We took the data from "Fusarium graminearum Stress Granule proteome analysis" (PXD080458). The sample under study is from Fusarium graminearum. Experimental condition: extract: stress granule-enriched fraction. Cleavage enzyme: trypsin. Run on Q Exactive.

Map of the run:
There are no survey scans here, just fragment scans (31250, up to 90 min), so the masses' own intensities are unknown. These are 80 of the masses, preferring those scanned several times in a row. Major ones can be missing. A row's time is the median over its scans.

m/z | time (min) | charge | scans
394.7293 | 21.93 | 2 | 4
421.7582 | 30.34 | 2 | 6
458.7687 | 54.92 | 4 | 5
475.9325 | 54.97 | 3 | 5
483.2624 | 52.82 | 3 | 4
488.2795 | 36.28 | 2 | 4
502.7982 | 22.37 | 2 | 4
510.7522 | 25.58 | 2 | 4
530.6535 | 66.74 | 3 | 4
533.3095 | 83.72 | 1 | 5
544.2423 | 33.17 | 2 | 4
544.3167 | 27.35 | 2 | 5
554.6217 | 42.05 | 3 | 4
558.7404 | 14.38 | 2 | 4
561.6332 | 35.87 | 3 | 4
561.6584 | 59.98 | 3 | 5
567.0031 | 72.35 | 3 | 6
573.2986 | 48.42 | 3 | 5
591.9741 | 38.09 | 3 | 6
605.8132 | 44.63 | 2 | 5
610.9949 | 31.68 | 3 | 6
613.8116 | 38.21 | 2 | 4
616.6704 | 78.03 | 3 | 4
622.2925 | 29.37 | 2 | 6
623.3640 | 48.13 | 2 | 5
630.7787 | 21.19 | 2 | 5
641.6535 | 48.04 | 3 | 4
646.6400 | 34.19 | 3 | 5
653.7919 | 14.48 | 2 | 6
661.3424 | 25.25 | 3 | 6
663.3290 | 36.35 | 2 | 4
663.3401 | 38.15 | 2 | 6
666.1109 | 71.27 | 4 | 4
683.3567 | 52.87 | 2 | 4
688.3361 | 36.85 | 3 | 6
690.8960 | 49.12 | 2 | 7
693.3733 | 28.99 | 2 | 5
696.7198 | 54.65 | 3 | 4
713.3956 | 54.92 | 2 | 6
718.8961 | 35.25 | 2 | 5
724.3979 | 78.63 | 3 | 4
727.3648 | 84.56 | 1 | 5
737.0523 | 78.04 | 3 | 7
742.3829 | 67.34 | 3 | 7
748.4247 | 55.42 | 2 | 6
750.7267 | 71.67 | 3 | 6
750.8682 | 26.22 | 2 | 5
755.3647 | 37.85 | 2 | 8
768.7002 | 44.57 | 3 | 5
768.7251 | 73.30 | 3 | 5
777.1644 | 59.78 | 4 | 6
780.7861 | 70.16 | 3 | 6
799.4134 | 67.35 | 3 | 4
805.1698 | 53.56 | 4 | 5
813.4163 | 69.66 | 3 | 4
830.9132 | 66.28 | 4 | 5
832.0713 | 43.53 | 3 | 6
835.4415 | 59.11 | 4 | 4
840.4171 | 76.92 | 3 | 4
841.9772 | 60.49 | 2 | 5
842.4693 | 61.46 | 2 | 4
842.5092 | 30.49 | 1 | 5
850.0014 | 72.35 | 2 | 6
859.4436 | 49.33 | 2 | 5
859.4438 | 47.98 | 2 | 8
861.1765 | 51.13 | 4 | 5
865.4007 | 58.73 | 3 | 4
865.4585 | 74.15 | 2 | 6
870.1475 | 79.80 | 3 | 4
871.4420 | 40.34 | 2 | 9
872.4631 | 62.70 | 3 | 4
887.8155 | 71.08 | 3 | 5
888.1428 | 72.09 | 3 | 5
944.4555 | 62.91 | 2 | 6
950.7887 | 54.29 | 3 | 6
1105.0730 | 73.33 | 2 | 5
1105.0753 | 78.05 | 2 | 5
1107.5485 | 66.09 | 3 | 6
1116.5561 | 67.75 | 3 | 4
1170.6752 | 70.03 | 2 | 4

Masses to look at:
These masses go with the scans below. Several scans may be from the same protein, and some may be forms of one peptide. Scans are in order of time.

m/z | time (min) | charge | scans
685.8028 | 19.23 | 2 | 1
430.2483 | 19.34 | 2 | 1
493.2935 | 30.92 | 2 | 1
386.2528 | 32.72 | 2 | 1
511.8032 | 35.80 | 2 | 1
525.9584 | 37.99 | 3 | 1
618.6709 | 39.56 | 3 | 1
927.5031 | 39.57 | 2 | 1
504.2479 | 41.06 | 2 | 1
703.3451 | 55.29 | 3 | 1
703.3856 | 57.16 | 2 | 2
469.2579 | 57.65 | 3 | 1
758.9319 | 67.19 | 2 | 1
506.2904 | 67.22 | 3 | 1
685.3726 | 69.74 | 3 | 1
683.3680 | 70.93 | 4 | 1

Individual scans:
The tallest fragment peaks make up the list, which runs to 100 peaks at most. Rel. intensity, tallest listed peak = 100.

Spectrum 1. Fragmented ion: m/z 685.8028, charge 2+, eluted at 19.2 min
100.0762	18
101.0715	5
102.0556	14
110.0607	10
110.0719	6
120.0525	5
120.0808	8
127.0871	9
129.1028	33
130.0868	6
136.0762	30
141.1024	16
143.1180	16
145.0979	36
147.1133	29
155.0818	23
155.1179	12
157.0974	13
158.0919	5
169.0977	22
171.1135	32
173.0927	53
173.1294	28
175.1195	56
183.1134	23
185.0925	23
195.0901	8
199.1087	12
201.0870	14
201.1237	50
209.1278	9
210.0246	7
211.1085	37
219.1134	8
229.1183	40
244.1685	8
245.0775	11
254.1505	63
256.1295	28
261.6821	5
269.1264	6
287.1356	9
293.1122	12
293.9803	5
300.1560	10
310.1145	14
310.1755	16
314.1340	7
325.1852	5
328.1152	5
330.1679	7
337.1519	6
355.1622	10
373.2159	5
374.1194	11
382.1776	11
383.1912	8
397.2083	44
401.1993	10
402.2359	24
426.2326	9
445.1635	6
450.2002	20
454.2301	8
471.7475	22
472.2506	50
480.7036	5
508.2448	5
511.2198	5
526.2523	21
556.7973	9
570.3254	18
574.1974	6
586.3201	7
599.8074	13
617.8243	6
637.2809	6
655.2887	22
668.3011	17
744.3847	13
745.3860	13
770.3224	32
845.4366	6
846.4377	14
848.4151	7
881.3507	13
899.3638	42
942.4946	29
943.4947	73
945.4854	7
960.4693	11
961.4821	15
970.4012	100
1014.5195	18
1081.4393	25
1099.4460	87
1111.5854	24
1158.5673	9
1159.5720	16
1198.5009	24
Assignment: ATVEAEDEESYK (confidence 99%)
Assignments:
ion	m/z
imm. E	102.0556
y1-18	129.1028
y1-17	130.0868
imm. Y	136.0762
a2	145.0979
y1	147.1133
b2-18	155.0818
b2	173.0927
a3	244.1685
b3-18	254.1505
internal VEA	300.1560
y2	310.1755
internal TVE	330.1679
internal EDE	374.1194
b4-18	383.1912
y3	397.2083
b4	401.1993
b5-18	454.2301
y4-18	508.2448
y4	526.2523
y5-18	637.2809
y5	655.2887
y6	770.3224
y7-18	881.3507
y7	899.3638
y8	970.4012
y9-18	1081.4393
y9	1099.4460
y10	1198.5009
Probably co-isolated: AVSPAPTSSPAPSAK (2+, m/z 684.36): b2 171.1135, y4 402.2359, b5 426.2326, y6 570.3254, y8 744.3847, y9 845.4366, y10 942.4946

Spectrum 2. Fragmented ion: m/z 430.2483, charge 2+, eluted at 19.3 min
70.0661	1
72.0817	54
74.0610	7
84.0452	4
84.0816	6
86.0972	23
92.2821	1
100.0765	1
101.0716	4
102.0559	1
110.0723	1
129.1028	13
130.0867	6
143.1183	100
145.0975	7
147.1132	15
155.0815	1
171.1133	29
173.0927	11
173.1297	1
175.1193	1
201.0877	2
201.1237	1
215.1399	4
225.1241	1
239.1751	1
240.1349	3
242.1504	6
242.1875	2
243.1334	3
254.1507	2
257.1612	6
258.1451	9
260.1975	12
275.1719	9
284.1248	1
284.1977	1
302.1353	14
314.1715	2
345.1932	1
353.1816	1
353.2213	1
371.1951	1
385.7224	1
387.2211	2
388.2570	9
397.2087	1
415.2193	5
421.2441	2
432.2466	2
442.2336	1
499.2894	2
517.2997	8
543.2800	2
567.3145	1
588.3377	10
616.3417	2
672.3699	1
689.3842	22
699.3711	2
Assignment: AVTAELQK (confidence 99%)
Assignments:
ion	m/z
imm. V	72.0817
imm. T	74.0610
imm. E-18	84.0452
imm. K-17	84.0816
imm. L/I	86.0972
imm. Q	101.0716
imm. E	102.0559
y1-18	129.1028
y1-17	130.0867
a2	143.1183
internal TA-28	145.0975
y1	147.1132
internal TA-18	155.0815
b2	171.1133
internal TA	173.0927
internal VT-28	173.1297
internal AE	201.0877
internal VT	201.1237
internal EL-28	215.1399
internal EL-18	225.1241
internal LQ	242.1504
internal EL	243.1334
b3-18	254.1507
y2-18	257.1612
y2-17	258.1451
y2	275.1719
internal TAE-18	284.1248
internal TAE	302.1353
internal AEL	314.1715
y6(2+)	345.1932
internal ELQ-18	353.1816
internal ELQ	371.1951
y7-18(2+)	385.7224
y3	388.2570
internal TAEL	415.2193
prec-18(2+)	421.2441
internal AELQ	442.2336
y4-18	499.2894
y4	517.2997
b6-18	567.3145
y5	588.3377
y6	689.3842

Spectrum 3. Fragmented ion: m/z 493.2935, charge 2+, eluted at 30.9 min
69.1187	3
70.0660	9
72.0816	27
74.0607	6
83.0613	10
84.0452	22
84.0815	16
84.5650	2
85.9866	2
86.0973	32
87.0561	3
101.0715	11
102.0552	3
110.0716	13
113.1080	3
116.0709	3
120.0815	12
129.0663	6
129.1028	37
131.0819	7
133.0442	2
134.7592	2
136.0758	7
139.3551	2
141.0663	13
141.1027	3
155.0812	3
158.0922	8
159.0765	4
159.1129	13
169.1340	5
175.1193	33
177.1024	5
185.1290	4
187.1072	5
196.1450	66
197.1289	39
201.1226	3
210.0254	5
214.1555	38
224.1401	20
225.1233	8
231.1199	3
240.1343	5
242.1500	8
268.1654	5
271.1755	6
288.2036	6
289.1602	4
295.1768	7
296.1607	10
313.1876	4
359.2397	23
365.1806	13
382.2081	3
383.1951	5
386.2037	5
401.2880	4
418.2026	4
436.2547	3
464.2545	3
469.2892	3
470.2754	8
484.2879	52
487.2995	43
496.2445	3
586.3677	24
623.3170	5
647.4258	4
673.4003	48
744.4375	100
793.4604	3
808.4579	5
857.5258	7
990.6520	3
Assignment: QLASVQALR (confidence 99%)
Assignments:
ion	m/z
imm. V	72.0816
imm. Q-17	84.0452
imm. L/I	86.0973
a1	101.0715
internal AS-28	131.0819
internal AS-18	141.0663
y1-17	158.0922
internal AS	159.0765
internal SV-28	159.1129
y1	175.1193
internal LA	185.1290
internal SV	187.1072
a2	214.1555
b2-18	224.1401
b2-17	225.1233
b2	242.1500
y2-17	271.1755
y2	288.2036
b3-18	295.1768
b3-17	296.1607
b3	313.1876
y3	359.2397
b4-18	382.2081
b4-17	383.1951
internal ASVQ	386.2037
y4-18	469.2892
y4-17	470.2754
prec-18(2+)	484.2879
y4	487.2995
y5	586.3677
y6	673.4003
y7	744.4375
b8-18	793.4604
y8	857.5258

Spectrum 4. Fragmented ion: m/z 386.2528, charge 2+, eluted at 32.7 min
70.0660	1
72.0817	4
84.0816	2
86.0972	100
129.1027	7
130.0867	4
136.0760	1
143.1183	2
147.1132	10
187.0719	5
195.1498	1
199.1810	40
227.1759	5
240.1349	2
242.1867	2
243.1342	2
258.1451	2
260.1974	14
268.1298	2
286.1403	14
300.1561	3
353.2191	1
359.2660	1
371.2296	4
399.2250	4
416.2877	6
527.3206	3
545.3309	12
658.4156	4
Assignment: LIEGVIK (confidence 50%) or LLEGVLK (confidence 50%)
Assignments, assuming the first:
ion	m/z
imm. V	72.0817
imm. K-17	84.0816
imm. L/I	86.0972
y1-18	129.1027
y1-17	130.0867
y1	147.1132
internal EG	187.0719
a2	199.1810
b2	227.1759
y2-18	242.1867
internal IE	243.1342
y2	260.1974
internal EGV-18	268.1298
internal EGV	286.1403
internal IEG	300.1561
y3	359.2660
internal IEGV	399.2250
y4	416.2877
y5-18	527.3206
y5	545.3309
y6	658.4156

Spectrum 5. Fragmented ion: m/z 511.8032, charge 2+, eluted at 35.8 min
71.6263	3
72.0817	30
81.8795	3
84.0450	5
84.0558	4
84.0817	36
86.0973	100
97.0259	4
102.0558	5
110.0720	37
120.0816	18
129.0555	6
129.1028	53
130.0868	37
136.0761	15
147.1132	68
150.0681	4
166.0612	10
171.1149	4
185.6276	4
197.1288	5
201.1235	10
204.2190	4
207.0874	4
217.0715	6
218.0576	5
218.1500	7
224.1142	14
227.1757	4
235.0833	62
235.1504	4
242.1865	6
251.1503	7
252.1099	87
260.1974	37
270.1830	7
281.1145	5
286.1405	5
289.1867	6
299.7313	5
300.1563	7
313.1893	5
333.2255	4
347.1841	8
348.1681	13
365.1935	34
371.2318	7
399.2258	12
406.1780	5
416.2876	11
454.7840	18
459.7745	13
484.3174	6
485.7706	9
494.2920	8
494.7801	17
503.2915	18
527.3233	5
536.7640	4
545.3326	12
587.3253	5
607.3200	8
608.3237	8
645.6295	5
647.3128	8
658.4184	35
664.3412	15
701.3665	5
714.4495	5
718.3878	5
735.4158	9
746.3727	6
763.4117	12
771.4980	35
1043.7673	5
Assignment: NHLLEGVLK (confidence 99%)
Assignments:
ion	m/z
imm. V	72.0817
imm. E-18	84.0450
imm. K-17	84.0817
imm. L/I	86.0973
imm. E	102.0558
imm. H	110.0720
y1-18	129.1028
y1-17	130.0868
y1	147.1132
a2	224.1142
internal LL	227.1757
b2-17	235.0833
y2-18	242.1865
internal HL	251.1503
b2	252.1099
y2	260.1974
internal GVL	270.1830
internal EGV	286.1405
internal LEG	300.1563
b3-18	347.1841
b3-17	348.1681
b3	365.1935
internal LEGV	399.2258
y4	416.2876
y8(2+)	454.7840
prec-17(2+)	503.2915
y5-18	527.3233
y5	545.3326
b5	607.3200
b6-17	647.3128
y6	658.4184
b6	664.3412
a7	735.4158
b7	763.4117
y7	771.4980

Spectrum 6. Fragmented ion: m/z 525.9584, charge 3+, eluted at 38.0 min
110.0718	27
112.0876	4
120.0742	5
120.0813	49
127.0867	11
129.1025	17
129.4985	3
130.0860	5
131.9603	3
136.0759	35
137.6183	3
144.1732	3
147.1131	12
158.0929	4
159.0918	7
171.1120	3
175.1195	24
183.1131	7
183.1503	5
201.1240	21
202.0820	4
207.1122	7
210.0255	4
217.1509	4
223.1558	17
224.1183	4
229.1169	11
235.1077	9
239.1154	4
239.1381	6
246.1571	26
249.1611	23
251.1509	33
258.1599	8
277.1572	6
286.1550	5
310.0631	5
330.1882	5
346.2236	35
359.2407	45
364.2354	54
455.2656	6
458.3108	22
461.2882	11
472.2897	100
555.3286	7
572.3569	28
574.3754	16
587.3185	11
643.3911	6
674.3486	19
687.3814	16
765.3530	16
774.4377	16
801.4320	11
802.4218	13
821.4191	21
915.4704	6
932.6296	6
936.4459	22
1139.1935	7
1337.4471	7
Assignment: HILPLSNNDNVIAR (confidence 99%)
Assignments:
ion	m/z
imm. H	110.0718
imm. R-17	112.0876
y1-17	158.0929
y1	175.1195
internal LS-18	183.1131
internal LS	201.1240
internal SN	202.0820
a2	223.1558
y2	246.1571
b2	251.1509
b3-18	346.2236
y3	359.2407
b3	364.2354
y4	458.3108
b4	461.2882
y5-17	555.3286
y5	572.3569
b5	574.3754
b6-18	643.3911
y6	687.3814
y7	801.4320
y8	915.4704

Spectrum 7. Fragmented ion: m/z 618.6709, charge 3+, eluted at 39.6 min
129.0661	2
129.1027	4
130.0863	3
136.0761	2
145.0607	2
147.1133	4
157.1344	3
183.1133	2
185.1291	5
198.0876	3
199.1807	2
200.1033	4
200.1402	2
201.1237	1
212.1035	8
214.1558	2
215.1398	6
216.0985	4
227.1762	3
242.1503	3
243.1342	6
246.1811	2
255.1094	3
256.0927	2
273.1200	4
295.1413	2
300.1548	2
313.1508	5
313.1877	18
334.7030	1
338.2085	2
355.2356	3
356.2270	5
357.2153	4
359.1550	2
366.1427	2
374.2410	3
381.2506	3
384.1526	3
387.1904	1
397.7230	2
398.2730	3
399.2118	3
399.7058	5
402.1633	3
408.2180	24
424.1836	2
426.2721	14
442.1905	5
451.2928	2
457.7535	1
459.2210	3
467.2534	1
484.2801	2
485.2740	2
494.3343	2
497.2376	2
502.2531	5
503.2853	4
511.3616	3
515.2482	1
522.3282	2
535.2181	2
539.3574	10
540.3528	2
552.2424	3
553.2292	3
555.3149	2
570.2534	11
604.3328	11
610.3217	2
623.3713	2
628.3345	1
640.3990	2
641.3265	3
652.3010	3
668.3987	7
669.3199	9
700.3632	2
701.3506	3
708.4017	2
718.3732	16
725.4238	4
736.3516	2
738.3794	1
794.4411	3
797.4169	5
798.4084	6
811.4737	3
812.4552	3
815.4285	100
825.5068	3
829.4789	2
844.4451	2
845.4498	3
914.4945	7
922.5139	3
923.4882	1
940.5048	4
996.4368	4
Assignment: LAQLLEGSQVPNTEQVK (confidence 99%)
Assignments:
ion	m/z
y1-18	129.1027
y1-17	130.0863
internal GS	145.0607
y1	147.1133
a2	157.1344
b2	185.1291
internal SQ-18	198.0876
internal LL-28	199.1807
internal AQ	200.1033
internal PN	212.1035
internal QL-28	214.1558
internal LE-28	215.1398
internal SQ	216.0985
internal LL	227.1762
internal QL	242.1503
internal LE	243.1342
y2	246.1811
internal GSQ-18	255.1094
internal GSQ	273.1200
internal PNT-18	295.1413
internal LEG	300.1548
internal PNT	313.1508
b3	313.1877
internal QLL	355.2356
y3-17	357.2153
internal TEQ	359.1550
y3	374.2410
internal LEGS	387.1904
y7-18(2+)	399.2118
y7-17(2+)	399.7058
internal EGSQ	402.1633
y7(2+)	408.2180
b4	426.2721
y8(2+)	457.7535
internal QLLE	484.2801
y4-18	485.2740
y4	503.2853
a5	511.3616
b5-17	522.3282
b5	539.3574
internal PNTEQ	570.2534
y5	604.3328
b6	668.3987
internal PNTEQV	669.3199
y6-18	700.3632
y6-17	701.3506
b7-17	708.4017
y6	718.3732
b7	725.4238
b8-18	794.4411
y7-18	797.4169
y7-17	798.4084
b8	812.4552
y7	815.4285
y8	914.4945
b9-17	923.4882
b9	940.5048

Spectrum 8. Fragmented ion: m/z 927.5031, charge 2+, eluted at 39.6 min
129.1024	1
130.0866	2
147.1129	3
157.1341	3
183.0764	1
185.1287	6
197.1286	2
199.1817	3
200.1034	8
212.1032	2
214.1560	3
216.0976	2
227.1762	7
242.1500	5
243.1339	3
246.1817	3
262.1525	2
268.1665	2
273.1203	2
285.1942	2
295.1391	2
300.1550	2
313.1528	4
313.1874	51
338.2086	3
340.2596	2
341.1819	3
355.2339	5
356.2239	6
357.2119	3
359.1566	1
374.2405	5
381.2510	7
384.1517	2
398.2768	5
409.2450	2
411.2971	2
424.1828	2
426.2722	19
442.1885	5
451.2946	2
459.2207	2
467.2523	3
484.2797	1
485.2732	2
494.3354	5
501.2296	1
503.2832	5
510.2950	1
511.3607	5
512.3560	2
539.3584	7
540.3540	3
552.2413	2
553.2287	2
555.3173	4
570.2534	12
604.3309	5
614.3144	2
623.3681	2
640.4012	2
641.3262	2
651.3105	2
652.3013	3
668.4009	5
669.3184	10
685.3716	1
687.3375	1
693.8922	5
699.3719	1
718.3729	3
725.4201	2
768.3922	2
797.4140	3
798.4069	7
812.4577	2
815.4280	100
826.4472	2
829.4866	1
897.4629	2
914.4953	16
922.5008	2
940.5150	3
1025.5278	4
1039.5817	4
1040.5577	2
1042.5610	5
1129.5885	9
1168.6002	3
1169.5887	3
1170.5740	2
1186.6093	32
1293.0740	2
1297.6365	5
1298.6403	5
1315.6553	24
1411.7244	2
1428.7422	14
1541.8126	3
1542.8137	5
Same neutral mass as scan 7, in a different charge state and at about the same time. Shared peaks include that scan's y1, y2, y3, y4, y5, y6, y7 and y8.
Assignment: LAQLLEGSQVPNTEQVK (confidence 99%)
Assignments:
ion	m/z
y1-18	129.1024
y1-17	130.0866
y1	147.1129
a2	157.1341
b2	185.1287
internal VP	197.1286
internal LL-28	199.1817
internal AQ	200.1034
internal PN	212.1032
internal QL-28	214.1560
internal SQ	216.0976
internal LL	227.1762
internal QL	242.1500
internal LE	243.1339
y2	246.1817
internal GSQ	273.1203
a3	285.1942
internal PNT-18	295.1391
internal LEG	300.1550
internal PNT	313.1528
b3	313.1874
internal QLL	355.2339
y3-17	357.2119
internal TEQ	359.1566
y3	374.2405
a4	398.2768
b4-17	409.2450
b4	426.2722
internal QLLE	484.2797
y4-18	485.2732
y4	503.2832
a5	511.3607
b5	539.3584
internal PNTEQ	570.2534
y5	604.3309
a6	640.4012
b6	668.4009
internal PNTEQV	669.3184
y6	718.3729
b7	725.4201
y7-18	797.4140
y7-17	798.4069
b8	812.4577
y7	815.4280
y8-17	897.4629
y8	914.4953
b9-18	922.5008
b9	940.5150
y9-17	1025.5278
b10	1039.5817
y9	1042.5610
y10	1129.5885
y11-18	1168.6002
y11-17	1169.5887
y11	1186.6093
y12-18	1297.6365
y12-18 isotope	1298.6403
y12	1315.6553
y13	1428.7422
y14	1541.8126
y14 isotope	1542.8137

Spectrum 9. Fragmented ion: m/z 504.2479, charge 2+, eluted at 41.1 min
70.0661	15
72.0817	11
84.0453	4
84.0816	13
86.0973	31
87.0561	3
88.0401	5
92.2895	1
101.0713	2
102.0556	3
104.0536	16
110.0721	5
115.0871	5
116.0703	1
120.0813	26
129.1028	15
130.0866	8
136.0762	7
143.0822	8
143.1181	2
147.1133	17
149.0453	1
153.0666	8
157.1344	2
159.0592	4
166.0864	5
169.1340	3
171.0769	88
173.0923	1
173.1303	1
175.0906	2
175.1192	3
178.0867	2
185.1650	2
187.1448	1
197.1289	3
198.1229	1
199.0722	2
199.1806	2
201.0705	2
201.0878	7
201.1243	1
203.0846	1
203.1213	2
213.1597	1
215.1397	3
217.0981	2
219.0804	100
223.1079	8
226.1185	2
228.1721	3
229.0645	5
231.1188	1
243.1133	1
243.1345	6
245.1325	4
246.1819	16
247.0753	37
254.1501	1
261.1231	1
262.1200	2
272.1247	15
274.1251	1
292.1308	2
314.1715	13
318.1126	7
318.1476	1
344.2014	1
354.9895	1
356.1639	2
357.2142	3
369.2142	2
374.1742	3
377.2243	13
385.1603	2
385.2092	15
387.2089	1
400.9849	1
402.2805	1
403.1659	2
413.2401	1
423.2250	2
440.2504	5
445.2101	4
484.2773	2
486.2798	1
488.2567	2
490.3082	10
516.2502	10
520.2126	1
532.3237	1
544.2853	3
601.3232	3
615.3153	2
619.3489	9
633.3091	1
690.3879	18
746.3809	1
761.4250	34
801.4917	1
Assignment: DMAAELMVK (confidence 99%)
Assignments:
ion	m/z
imm. V	72.0817
imm. E-18	84.0453
imm. K-17	84.0816
imm. L/I	86.0973
a1	88.0401
imm. E	102.0556
imm. M	104.0536
internal AA-28	115.0871
y1-18	129.1028
y1-17	130.0866
internal AA	143.0822
y1	147.1133
internal AE-28	173.0923
internal MA-28	175.0906
internal AE	201.0878
internal MA	203.0846
internal MV-28	203.1213
internal EL-28	215.1397
a2	219.0804
y2-18	228.1721
b2-18	229.0645
internal MV	231.1188
internal EL	243.1345
internal LM	245.1325
y2	246.1819
b2	247.0753
internal AAE	272.1247
internal MAA	274.1251
internal AEL	314.1715
b3	318.1126
internal LMV	344.2014
internal ELM-18	356.1639
internal ELM	374.1742
y3	377.2243
internal AAEL	385.2092
internal MAAE	403.1659
internal AELM	445.2101
y4	490.3082
y5	619.3489
y6	690.3879
y7	761.4250

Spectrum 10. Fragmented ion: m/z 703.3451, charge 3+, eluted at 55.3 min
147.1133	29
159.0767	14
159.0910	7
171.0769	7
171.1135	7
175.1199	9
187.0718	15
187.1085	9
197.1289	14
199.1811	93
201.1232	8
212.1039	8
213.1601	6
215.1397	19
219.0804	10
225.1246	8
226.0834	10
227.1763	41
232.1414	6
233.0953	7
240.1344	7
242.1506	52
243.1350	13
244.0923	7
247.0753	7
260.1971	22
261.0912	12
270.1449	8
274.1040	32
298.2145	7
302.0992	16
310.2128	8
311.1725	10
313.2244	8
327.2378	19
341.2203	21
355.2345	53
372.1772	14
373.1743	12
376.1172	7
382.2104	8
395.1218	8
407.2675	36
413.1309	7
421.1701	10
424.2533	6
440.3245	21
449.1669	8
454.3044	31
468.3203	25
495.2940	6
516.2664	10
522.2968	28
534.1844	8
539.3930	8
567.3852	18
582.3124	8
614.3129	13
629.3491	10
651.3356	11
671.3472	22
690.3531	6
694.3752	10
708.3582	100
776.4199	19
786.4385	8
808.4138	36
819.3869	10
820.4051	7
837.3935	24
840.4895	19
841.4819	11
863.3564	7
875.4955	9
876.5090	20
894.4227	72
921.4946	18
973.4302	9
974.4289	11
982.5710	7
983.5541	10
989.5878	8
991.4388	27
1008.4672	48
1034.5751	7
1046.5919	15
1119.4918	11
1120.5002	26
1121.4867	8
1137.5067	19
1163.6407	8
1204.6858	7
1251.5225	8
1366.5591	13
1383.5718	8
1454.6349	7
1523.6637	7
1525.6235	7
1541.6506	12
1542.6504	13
Assignment: LIAGIVSADMENGEGEDFLK (confidence 99%)
Assignments:
ion	m/z
y1	147.1133
internal SA	159.0767
internal GI	171.1135
internal AD	187.0718
internal VS	187.1085
a2	199.1811
internal IV	213.1601
internal DM-28	219.0804
internal EN-18	226.0834
b2	227.1763
internal ME-28	233.0953
internal IAG	242.1506
internal EN	244.0923
internal DM	247.0753
y2	260.1971
internal ME	261.0912
internal SAD	274.1040
b3	298.2145
internal GED	302.0992
a4	327.2378
internal AGIV	341.2203
b4	355.2345
internal VSAD	373.1743
internal DME	376.1172
y3	407.2675
a5	440.3245
internal GEDF	449.1669
b5	468.3203
y4	522.2968
a6	539.3930
b6	567.3852
y5	651.3356
y6-18	690.3531
y6	708.3582
y7-18	819.3869
y7	837.3935
b9	840.4895
y8	894.4227
y9-17	991.4388
y9	1008.4672
y10-18	1119.4918
y10-17	1120.5002
y10	1137.5067
y11-17	1251.5225
y12-17	1366.5591
y12	1383.5718
y13	1454.6349
y14	1541.6506
y14 isotope	1542.6504

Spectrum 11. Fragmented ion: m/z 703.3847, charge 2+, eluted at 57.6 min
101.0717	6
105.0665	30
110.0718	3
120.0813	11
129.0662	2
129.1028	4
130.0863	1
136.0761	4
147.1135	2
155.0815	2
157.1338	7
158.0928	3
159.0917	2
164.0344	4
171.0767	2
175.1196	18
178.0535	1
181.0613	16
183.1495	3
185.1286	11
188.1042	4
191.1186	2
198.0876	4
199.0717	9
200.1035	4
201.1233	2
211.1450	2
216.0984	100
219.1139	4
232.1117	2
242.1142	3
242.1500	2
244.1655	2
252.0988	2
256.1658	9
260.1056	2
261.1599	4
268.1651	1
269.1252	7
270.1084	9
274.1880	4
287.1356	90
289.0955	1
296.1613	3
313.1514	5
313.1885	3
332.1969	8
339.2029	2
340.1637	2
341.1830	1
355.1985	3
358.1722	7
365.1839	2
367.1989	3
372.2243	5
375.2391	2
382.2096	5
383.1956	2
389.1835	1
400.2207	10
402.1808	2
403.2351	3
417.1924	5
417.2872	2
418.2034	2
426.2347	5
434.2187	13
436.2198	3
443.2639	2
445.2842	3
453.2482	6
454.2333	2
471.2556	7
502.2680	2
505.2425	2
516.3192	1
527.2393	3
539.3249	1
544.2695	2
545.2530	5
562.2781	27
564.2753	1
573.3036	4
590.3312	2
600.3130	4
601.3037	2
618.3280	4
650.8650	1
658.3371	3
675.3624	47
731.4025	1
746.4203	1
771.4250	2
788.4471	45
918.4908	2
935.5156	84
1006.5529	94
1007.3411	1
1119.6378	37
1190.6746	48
Assignment: SQALAFLIQC(cam)VR (confidence 99%)
Assignments:
ion	m/z
imm. Q	101.0717
imm. F	120.0813
internal AL-28	157.1338
y1-17	158.0928
y1	175.1196
internal AL	185.1286
a2	188.1042
internal AF-28	191.1186
b2-18	198.0876
b2-17	199.0717
internal QA	200.1035
b2	216.0984
internal AF	219.1139
internal C(cam)V-28	232.1117
internal IQ	242.1500
internal ALA	256.1658
internal C(cam)V	260.1056
internal FL	261.1599
b3-18	269.1252
b3-17	270.1084
y2	274.1880
b3	287.1356
internal QC(cam)	289.0955
internal QAL	313.1885
internal LAF	332.1969
a4	372.2243
b4-18	382.2096
b4-17	383.1956
b4	400.2207
internal IQC(cam)	402.1808
internal ALAF	403.2351
y3-17	417.1924
y3	434.2187
a5	443.2639
internal LAFL	445.2842
b5-18	453.2482
b5-17	454.2333
b5	471.2556
y4-18	544.2695
y4-17	545.2530
y4	562.2781
a6	590.3312
b6-18	600.3130
b6-17	601.3037
b6	618.3280
y5-17	658.3371
y5	675.3624
y6-17	771.4250
y6	788.4471
y7-17	918.4908
y7	935.5156
y8	1006.5529
y9	1119.6378
y10	1190.6746

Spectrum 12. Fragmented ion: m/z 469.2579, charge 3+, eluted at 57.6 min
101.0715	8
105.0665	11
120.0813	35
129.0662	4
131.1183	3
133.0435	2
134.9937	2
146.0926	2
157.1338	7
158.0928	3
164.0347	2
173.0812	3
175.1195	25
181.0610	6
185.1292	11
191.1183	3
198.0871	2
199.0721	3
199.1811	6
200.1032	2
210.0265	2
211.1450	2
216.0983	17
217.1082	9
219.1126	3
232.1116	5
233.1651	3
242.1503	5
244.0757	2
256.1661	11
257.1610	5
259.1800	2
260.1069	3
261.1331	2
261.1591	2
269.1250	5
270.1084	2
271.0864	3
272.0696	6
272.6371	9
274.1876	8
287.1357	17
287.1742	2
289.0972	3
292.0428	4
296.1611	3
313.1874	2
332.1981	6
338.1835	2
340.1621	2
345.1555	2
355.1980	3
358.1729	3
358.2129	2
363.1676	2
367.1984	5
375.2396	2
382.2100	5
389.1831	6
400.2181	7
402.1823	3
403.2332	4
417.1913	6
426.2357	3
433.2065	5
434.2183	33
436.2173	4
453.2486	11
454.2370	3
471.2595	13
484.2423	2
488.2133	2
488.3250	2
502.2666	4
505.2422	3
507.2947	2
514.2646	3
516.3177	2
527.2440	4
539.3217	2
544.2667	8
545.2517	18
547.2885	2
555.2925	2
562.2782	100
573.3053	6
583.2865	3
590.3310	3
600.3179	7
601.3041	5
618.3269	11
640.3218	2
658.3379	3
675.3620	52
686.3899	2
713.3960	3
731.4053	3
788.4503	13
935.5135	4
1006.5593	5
Same neutral mass as scan 11, at another charge and at about the same time. Shared peaks include scan 11's y1, y2, y3, y4, y5, y6, y7 and y8.
Assignment: SQALAFLIQC(cam)VR (confidence 99%)
Assignments:
ion	m/z
imm. Q	101.0715
imm. F	120.0813
imm. C(cam)	133.0435
internal AL-28	157.1338
y1-17	158.0928
y1	175.1195
internal AL	185.1292
internal AF-28	191.1183
b2-18	198.0871
b2-17	199.0721
internal QA	200.1032
b2	216.0983
internal AF	219.1126
internal C(cam)V-28	232.1116
internal FL-28	233.1651
internal IQ	242.1503
internal ALA	256.1661
y2-17	257.1610
internal C(cam)V	260.1069
internal FL	261.1591
b3-18	269.1250
b3-17	270.1084
y2	274.1876
b3	287.1357
internal QC(cam)	289.0972
internal QAL	313.1874
internal LAF	332.1981
y5(2+)	338.1835
b4-18	382.2100
b4	400.2181
internal IQC(cam)	402.1823
internal ALAF	403.2332
y3-17	417.1913
y3	434.2183
b5-18	453.2486
b5	471.2595
y4-18	544.2667
y4-17	545.2517
y4	562.2782
a6	590.3310
b6-18	600.3179
b6-17	601.3041
b6	618.3269
y5-17	658.3379
y5	675.3620
b7-18	713.3960
b7	731.4053
y6	788.4503
y7	935.5135
y8	1006.5593

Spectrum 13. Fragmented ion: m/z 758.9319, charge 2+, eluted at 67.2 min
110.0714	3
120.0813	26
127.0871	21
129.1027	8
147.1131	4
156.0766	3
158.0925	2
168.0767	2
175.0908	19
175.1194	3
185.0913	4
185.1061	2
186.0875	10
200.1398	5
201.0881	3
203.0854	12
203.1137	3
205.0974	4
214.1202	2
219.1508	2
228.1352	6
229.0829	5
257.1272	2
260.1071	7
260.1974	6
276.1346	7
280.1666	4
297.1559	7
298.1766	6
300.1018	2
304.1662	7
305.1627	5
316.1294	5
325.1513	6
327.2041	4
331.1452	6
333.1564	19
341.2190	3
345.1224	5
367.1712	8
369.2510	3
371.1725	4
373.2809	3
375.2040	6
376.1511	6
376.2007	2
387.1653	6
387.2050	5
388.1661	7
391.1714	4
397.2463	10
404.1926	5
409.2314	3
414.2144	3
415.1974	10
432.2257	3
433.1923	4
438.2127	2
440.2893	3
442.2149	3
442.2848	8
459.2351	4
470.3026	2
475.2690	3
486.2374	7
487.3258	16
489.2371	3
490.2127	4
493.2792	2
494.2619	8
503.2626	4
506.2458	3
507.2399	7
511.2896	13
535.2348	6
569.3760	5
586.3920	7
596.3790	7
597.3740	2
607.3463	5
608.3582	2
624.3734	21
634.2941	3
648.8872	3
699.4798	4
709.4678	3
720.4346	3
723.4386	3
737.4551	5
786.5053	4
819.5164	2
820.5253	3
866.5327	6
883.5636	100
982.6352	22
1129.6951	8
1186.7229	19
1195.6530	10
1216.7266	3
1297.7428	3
Assignment: AMQGFVPSLVNILK (confidence 99%)
Assignments:
ion	m/z
imm. F	120.0813
y1-18	129.1027
y1	147.1131
internal QG-28	158.0925
a2	175.0908
internal PS	185.0913
internal QG	186.0875
internal NI-28	200.1398
b2	203.0854
internal GF	205.0974
internal VN	214.1202
internal NI	228.1352
internal MQ	260.1071
y2	260.1974
internal PSL-18	280.1666
internal PSL	298.1766
internal GFV	304.1662
internal LVN	327.2041
b3	331.1452
internal QGF	333.1564
internal NIL	341.2190
y3	373.2809
b4	388.1661
internal VPSL	397.2463
internal QGFV	432.2257
internal LVNI	440.2893
y8(2+)	442.2848
y4-17	470.3026
y4	487.3258
a5	507.2399
internal PSLVN	511.2896
b5	535.2348
y5	586.3920
internal PSLVNI	624.3734
y12-18(2+)	648.8872
y6	699.4798
y7	786.5053
y8-17	866.5327
y8	883.5636
y9	982.6352
y10	1129.6951
y11	1186.7229
y12-17	1297.7428

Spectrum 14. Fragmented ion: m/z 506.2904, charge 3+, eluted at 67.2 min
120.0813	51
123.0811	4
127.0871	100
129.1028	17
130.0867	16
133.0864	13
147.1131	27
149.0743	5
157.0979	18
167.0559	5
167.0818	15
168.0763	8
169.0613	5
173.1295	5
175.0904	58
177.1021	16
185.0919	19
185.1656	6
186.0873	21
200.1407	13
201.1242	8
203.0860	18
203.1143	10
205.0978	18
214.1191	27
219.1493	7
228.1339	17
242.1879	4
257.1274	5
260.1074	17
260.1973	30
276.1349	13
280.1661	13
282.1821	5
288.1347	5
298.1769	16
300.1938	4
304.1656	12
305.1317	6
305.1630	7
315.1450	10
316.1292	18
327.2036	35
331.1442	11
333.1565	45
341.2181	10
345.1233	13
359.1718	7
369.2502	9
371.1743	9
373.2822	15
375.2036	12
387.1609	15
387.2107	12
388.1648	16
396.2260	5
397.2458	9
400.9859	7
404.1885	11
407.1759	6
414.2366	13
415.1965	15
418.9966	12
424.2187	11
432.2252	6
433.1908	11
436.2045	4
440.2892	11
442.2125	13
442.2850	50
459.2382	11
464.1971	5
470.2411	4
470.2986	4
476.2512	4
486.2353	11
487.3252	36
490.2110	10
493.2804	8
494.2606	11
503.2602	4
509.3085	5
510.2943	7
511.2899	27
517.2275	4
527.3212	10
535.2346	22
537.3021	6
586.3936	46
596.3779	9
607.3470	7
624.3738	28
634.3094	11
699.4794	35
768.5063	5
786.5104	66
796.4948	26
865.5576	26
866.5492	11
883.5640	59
The same neutral mass as scan 13, in a different charge state and at about the same time. Recurring here: that scan's y2, y3, y4, y5, y6, y7, y8 and y8(2+).
Assignment: AMQGFVPSLVNILK (confidence 99%)
Assignments:
ion	m/z
imm. F	120.0813
y1-18	129.1028
y1-17	130.0867
y1	147.1131
a2	175.0904
b2	203.0860
y2-18	242.1879
y2	260.1973
internal PSL-18	280.1661
internal SLV-18	282.1821
internal PSL	298.1769
internal SLV	300.1938
internal GFV	304.1656
internal LVN	327.2036
b3	331.1442
internal QGF	333.1565
internal NIL	341.2181
y3	373.2822
b4	388.1648
internal VPSL	397.2458
internal SLVN	414.2366
internal QGFV	432.2252
internal LVNI	440.2892
y8(2+)	442.2850
internal MQGF	464.1971
y4-17	470.2986
y4	487.3252
internal PSLVN	511.2899
b5-18	517.2275
b5	535.2346
y5	586.3936
internal PSLVNI	624.3738
b6	634.3094
y6	699.4794
y7-18	768.5063
y7	786.5104
y8-18	865.5576
y8	883.5640

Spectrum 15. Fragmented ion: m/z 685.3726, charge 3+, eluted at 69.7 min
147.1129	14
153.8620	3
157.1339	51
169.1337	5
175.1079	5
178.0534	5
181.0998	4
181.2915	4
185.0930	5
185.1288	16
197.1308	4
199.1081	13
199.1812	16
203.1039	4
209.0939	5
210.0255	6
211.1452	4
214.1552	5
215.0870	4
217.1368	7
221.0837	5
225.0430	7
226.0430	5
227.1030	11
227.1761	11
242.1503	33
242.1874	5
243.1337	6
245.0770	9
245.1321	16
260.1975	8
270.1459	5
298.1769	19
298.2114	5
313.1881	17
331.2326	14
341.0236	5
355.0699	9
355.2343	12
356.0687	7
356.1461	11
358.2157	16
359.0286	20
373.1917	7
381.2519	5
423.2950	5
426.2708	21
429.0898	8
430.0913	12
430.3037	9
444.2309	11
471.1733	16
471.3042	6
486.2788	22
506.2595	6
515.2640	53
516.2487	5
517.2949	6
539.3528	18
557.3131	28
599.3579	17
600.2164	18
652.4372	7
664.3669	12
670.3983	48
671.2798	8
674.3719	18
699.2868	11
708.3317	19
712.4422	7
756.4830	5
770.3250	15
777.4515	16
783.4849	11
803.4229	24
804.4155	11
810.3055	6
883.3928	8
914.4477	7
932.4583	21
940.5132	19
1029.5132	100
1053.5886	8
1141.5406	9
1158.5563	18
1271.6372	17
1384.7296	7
Assignment: AIGAILMIIEPEEDEVALK (confidence 99%)
Assignments:
ion	m/z
y1	147.1129
a2	157.1339
b2	185.1288
internal EP-28	199.1081
internal IL-28	199.1812
internal EP-18	209.0939
a3	214.1552
internal LM-28	217.1368
internal EP	227.1030
internal IL	227.1761
b3	242.1503
y2-18	242.1874
internal IE	243.1337
internal ED	245.0770
internal LM	245.1321
y2	260.1975
internal AIL	298.2114
b4	313.1881
y3	331.2326
internal IGAI	355.2343
internal EPE	356.1461
internal ILM	358.2157
b5	426.2708
y4	430.3037
internal PEED	471.1733
internal ILMI	471.3042
y9-18(2+)	506.2595
y9(2+)	515.2640
b6	539.3528
internal PEEDE	600.2164
b7	670.3983
y6	674.3719
internal PEEDEV	699.2868
b8	783.4849
y7	803.4229
y8-18	914.4477
y8	932.4583
y9	1029.5132
y10-17	1141.5406
y10	1158.5563
y11	1271.6372
y12	1384.7296

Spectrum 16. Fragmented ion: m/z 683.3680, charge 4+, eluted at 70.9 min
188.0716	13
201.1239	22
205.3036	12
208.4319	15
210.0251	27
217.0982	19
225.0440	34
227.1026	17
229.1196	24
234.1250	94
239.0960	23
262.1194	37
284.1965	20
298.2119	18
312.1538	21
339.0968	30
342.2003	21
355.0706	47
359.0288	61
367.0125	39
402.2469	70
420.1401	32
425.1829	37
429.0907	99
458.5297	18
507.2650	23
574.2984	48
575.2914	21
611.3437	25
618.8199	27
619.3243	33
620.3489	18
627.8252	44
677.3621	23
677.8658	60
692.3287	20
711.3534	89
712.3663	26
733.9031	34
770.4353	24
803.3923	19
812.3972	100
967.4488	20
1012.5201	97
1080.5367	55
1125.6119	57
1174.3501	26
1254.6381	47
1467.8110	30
Assignment: NFYTKPESLLALVEISLTHGDAGVR (confidence 99%)
Assignments:
ion	m/z
internal SL	201.1239
internal PE	227.1026
internal VE	229.1196
a2	234.1250
b2	262.1194
internal ALV	284.1965
internal LLA	298.2119
internal LVE	342.2003
y4	402.2469
b3	425.1829
y6	574.2984
internal PESLLA	611.3437
y12-18(2+)	618.8199
y12-18(2+) isotope	619.3243
y12(2+)	627.8252
y13(2+)	677.3621
y7	711.3534
y14(2+)	733.9031
y8	812.3972
b8	967.4488
y10	1012.5201
b9	1080.5367
y11	1125.6119
y12	1254.6381

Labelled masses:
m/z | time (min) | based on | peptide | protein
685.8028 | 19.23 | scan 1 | ATVEAEDEESYK | Importin N-terminal domain-containing protein (A0A2H3HRP9)
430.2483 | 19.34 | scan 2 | AVTAELQK | Importin N-terminal domain-containing protein (A0A2H3HRP9)
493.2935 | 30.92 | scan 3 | QLASVQALR | Importin N-terminal domain-containing protein (A0A2H3HRP9)
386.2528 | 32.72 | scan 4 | LIEGVIK (I or L uncertain) | Importin N-terminal domain-containing protein (A0A2H3HRP9)
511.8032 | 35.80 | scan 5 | NHLLEGVLK | Importin N-terminal domain-containing protein (A0A2H3HRP9)
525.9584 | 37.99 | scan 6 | HILPLSNNDNVIAR | Importin N-terminal domain-containing protein (A0A2H3HRP9)
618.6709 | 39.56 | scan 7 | LAQLLEGSQVPNTEQVK | Importin N-terminal domain-containing protein (A0A2H3HRP9)
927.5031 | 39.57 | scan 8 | LAQLLEGSQVPNTEQVK | Importin N-terminal domain-containing protein (A0A2H3HRP9)
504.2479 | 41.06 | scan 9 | DMAAELMVK | Importin N-terminal domain-containing protein (A0A2H3HRP9)
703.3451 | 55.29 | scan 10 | LIAGIVSADMENGEGEDFLK | Importin N-terminal domain-containing protein (A0A2H3HRP9)
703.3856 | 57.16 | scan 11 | SQALAFLIQC(cam)VR | Importin N-terminal domain-containing protein (A0A2H3HRP9)
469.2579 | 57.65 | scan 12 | SQALAFLIQC(cam)VR | Importin N-terminal domain-containing protein (A0A2H3HRP9)
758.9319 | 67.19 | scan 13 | AMQGFVPSLVNILK | Importin N-terminal domain-containing protein (A0A2H3HRP9)
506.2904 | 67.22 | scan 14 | AMQGFVPSLVNILK | Importin N-terminal domain-containing protein (A0A2H3HRP9)
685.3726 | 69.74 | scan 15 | AIGAILMIIEPEEDEVALK | Importin N-terminal domain-containing protein (A0A2H3HRP9)
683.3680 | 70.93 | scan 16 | NFYTKPESLLALVEISLTHGDAGVR | Importin N-terminal domain-containing protein (A0A2H3HRP9)

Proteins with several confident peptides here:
- Scans 1, 2, 3, 4, 5, 6, 7, 8, 9, 10, 11, 12, 13, 14, 15 and 16: 13 peptides of Importin N-terminal domain-containing protein (FUG_LOCUS511625, A0A2H3HRP9, Gibberella zeae). These scans cover residues 6-64, 83-91, 104-137, 185-229, 272-283 and 294-302 of its 1101 residues.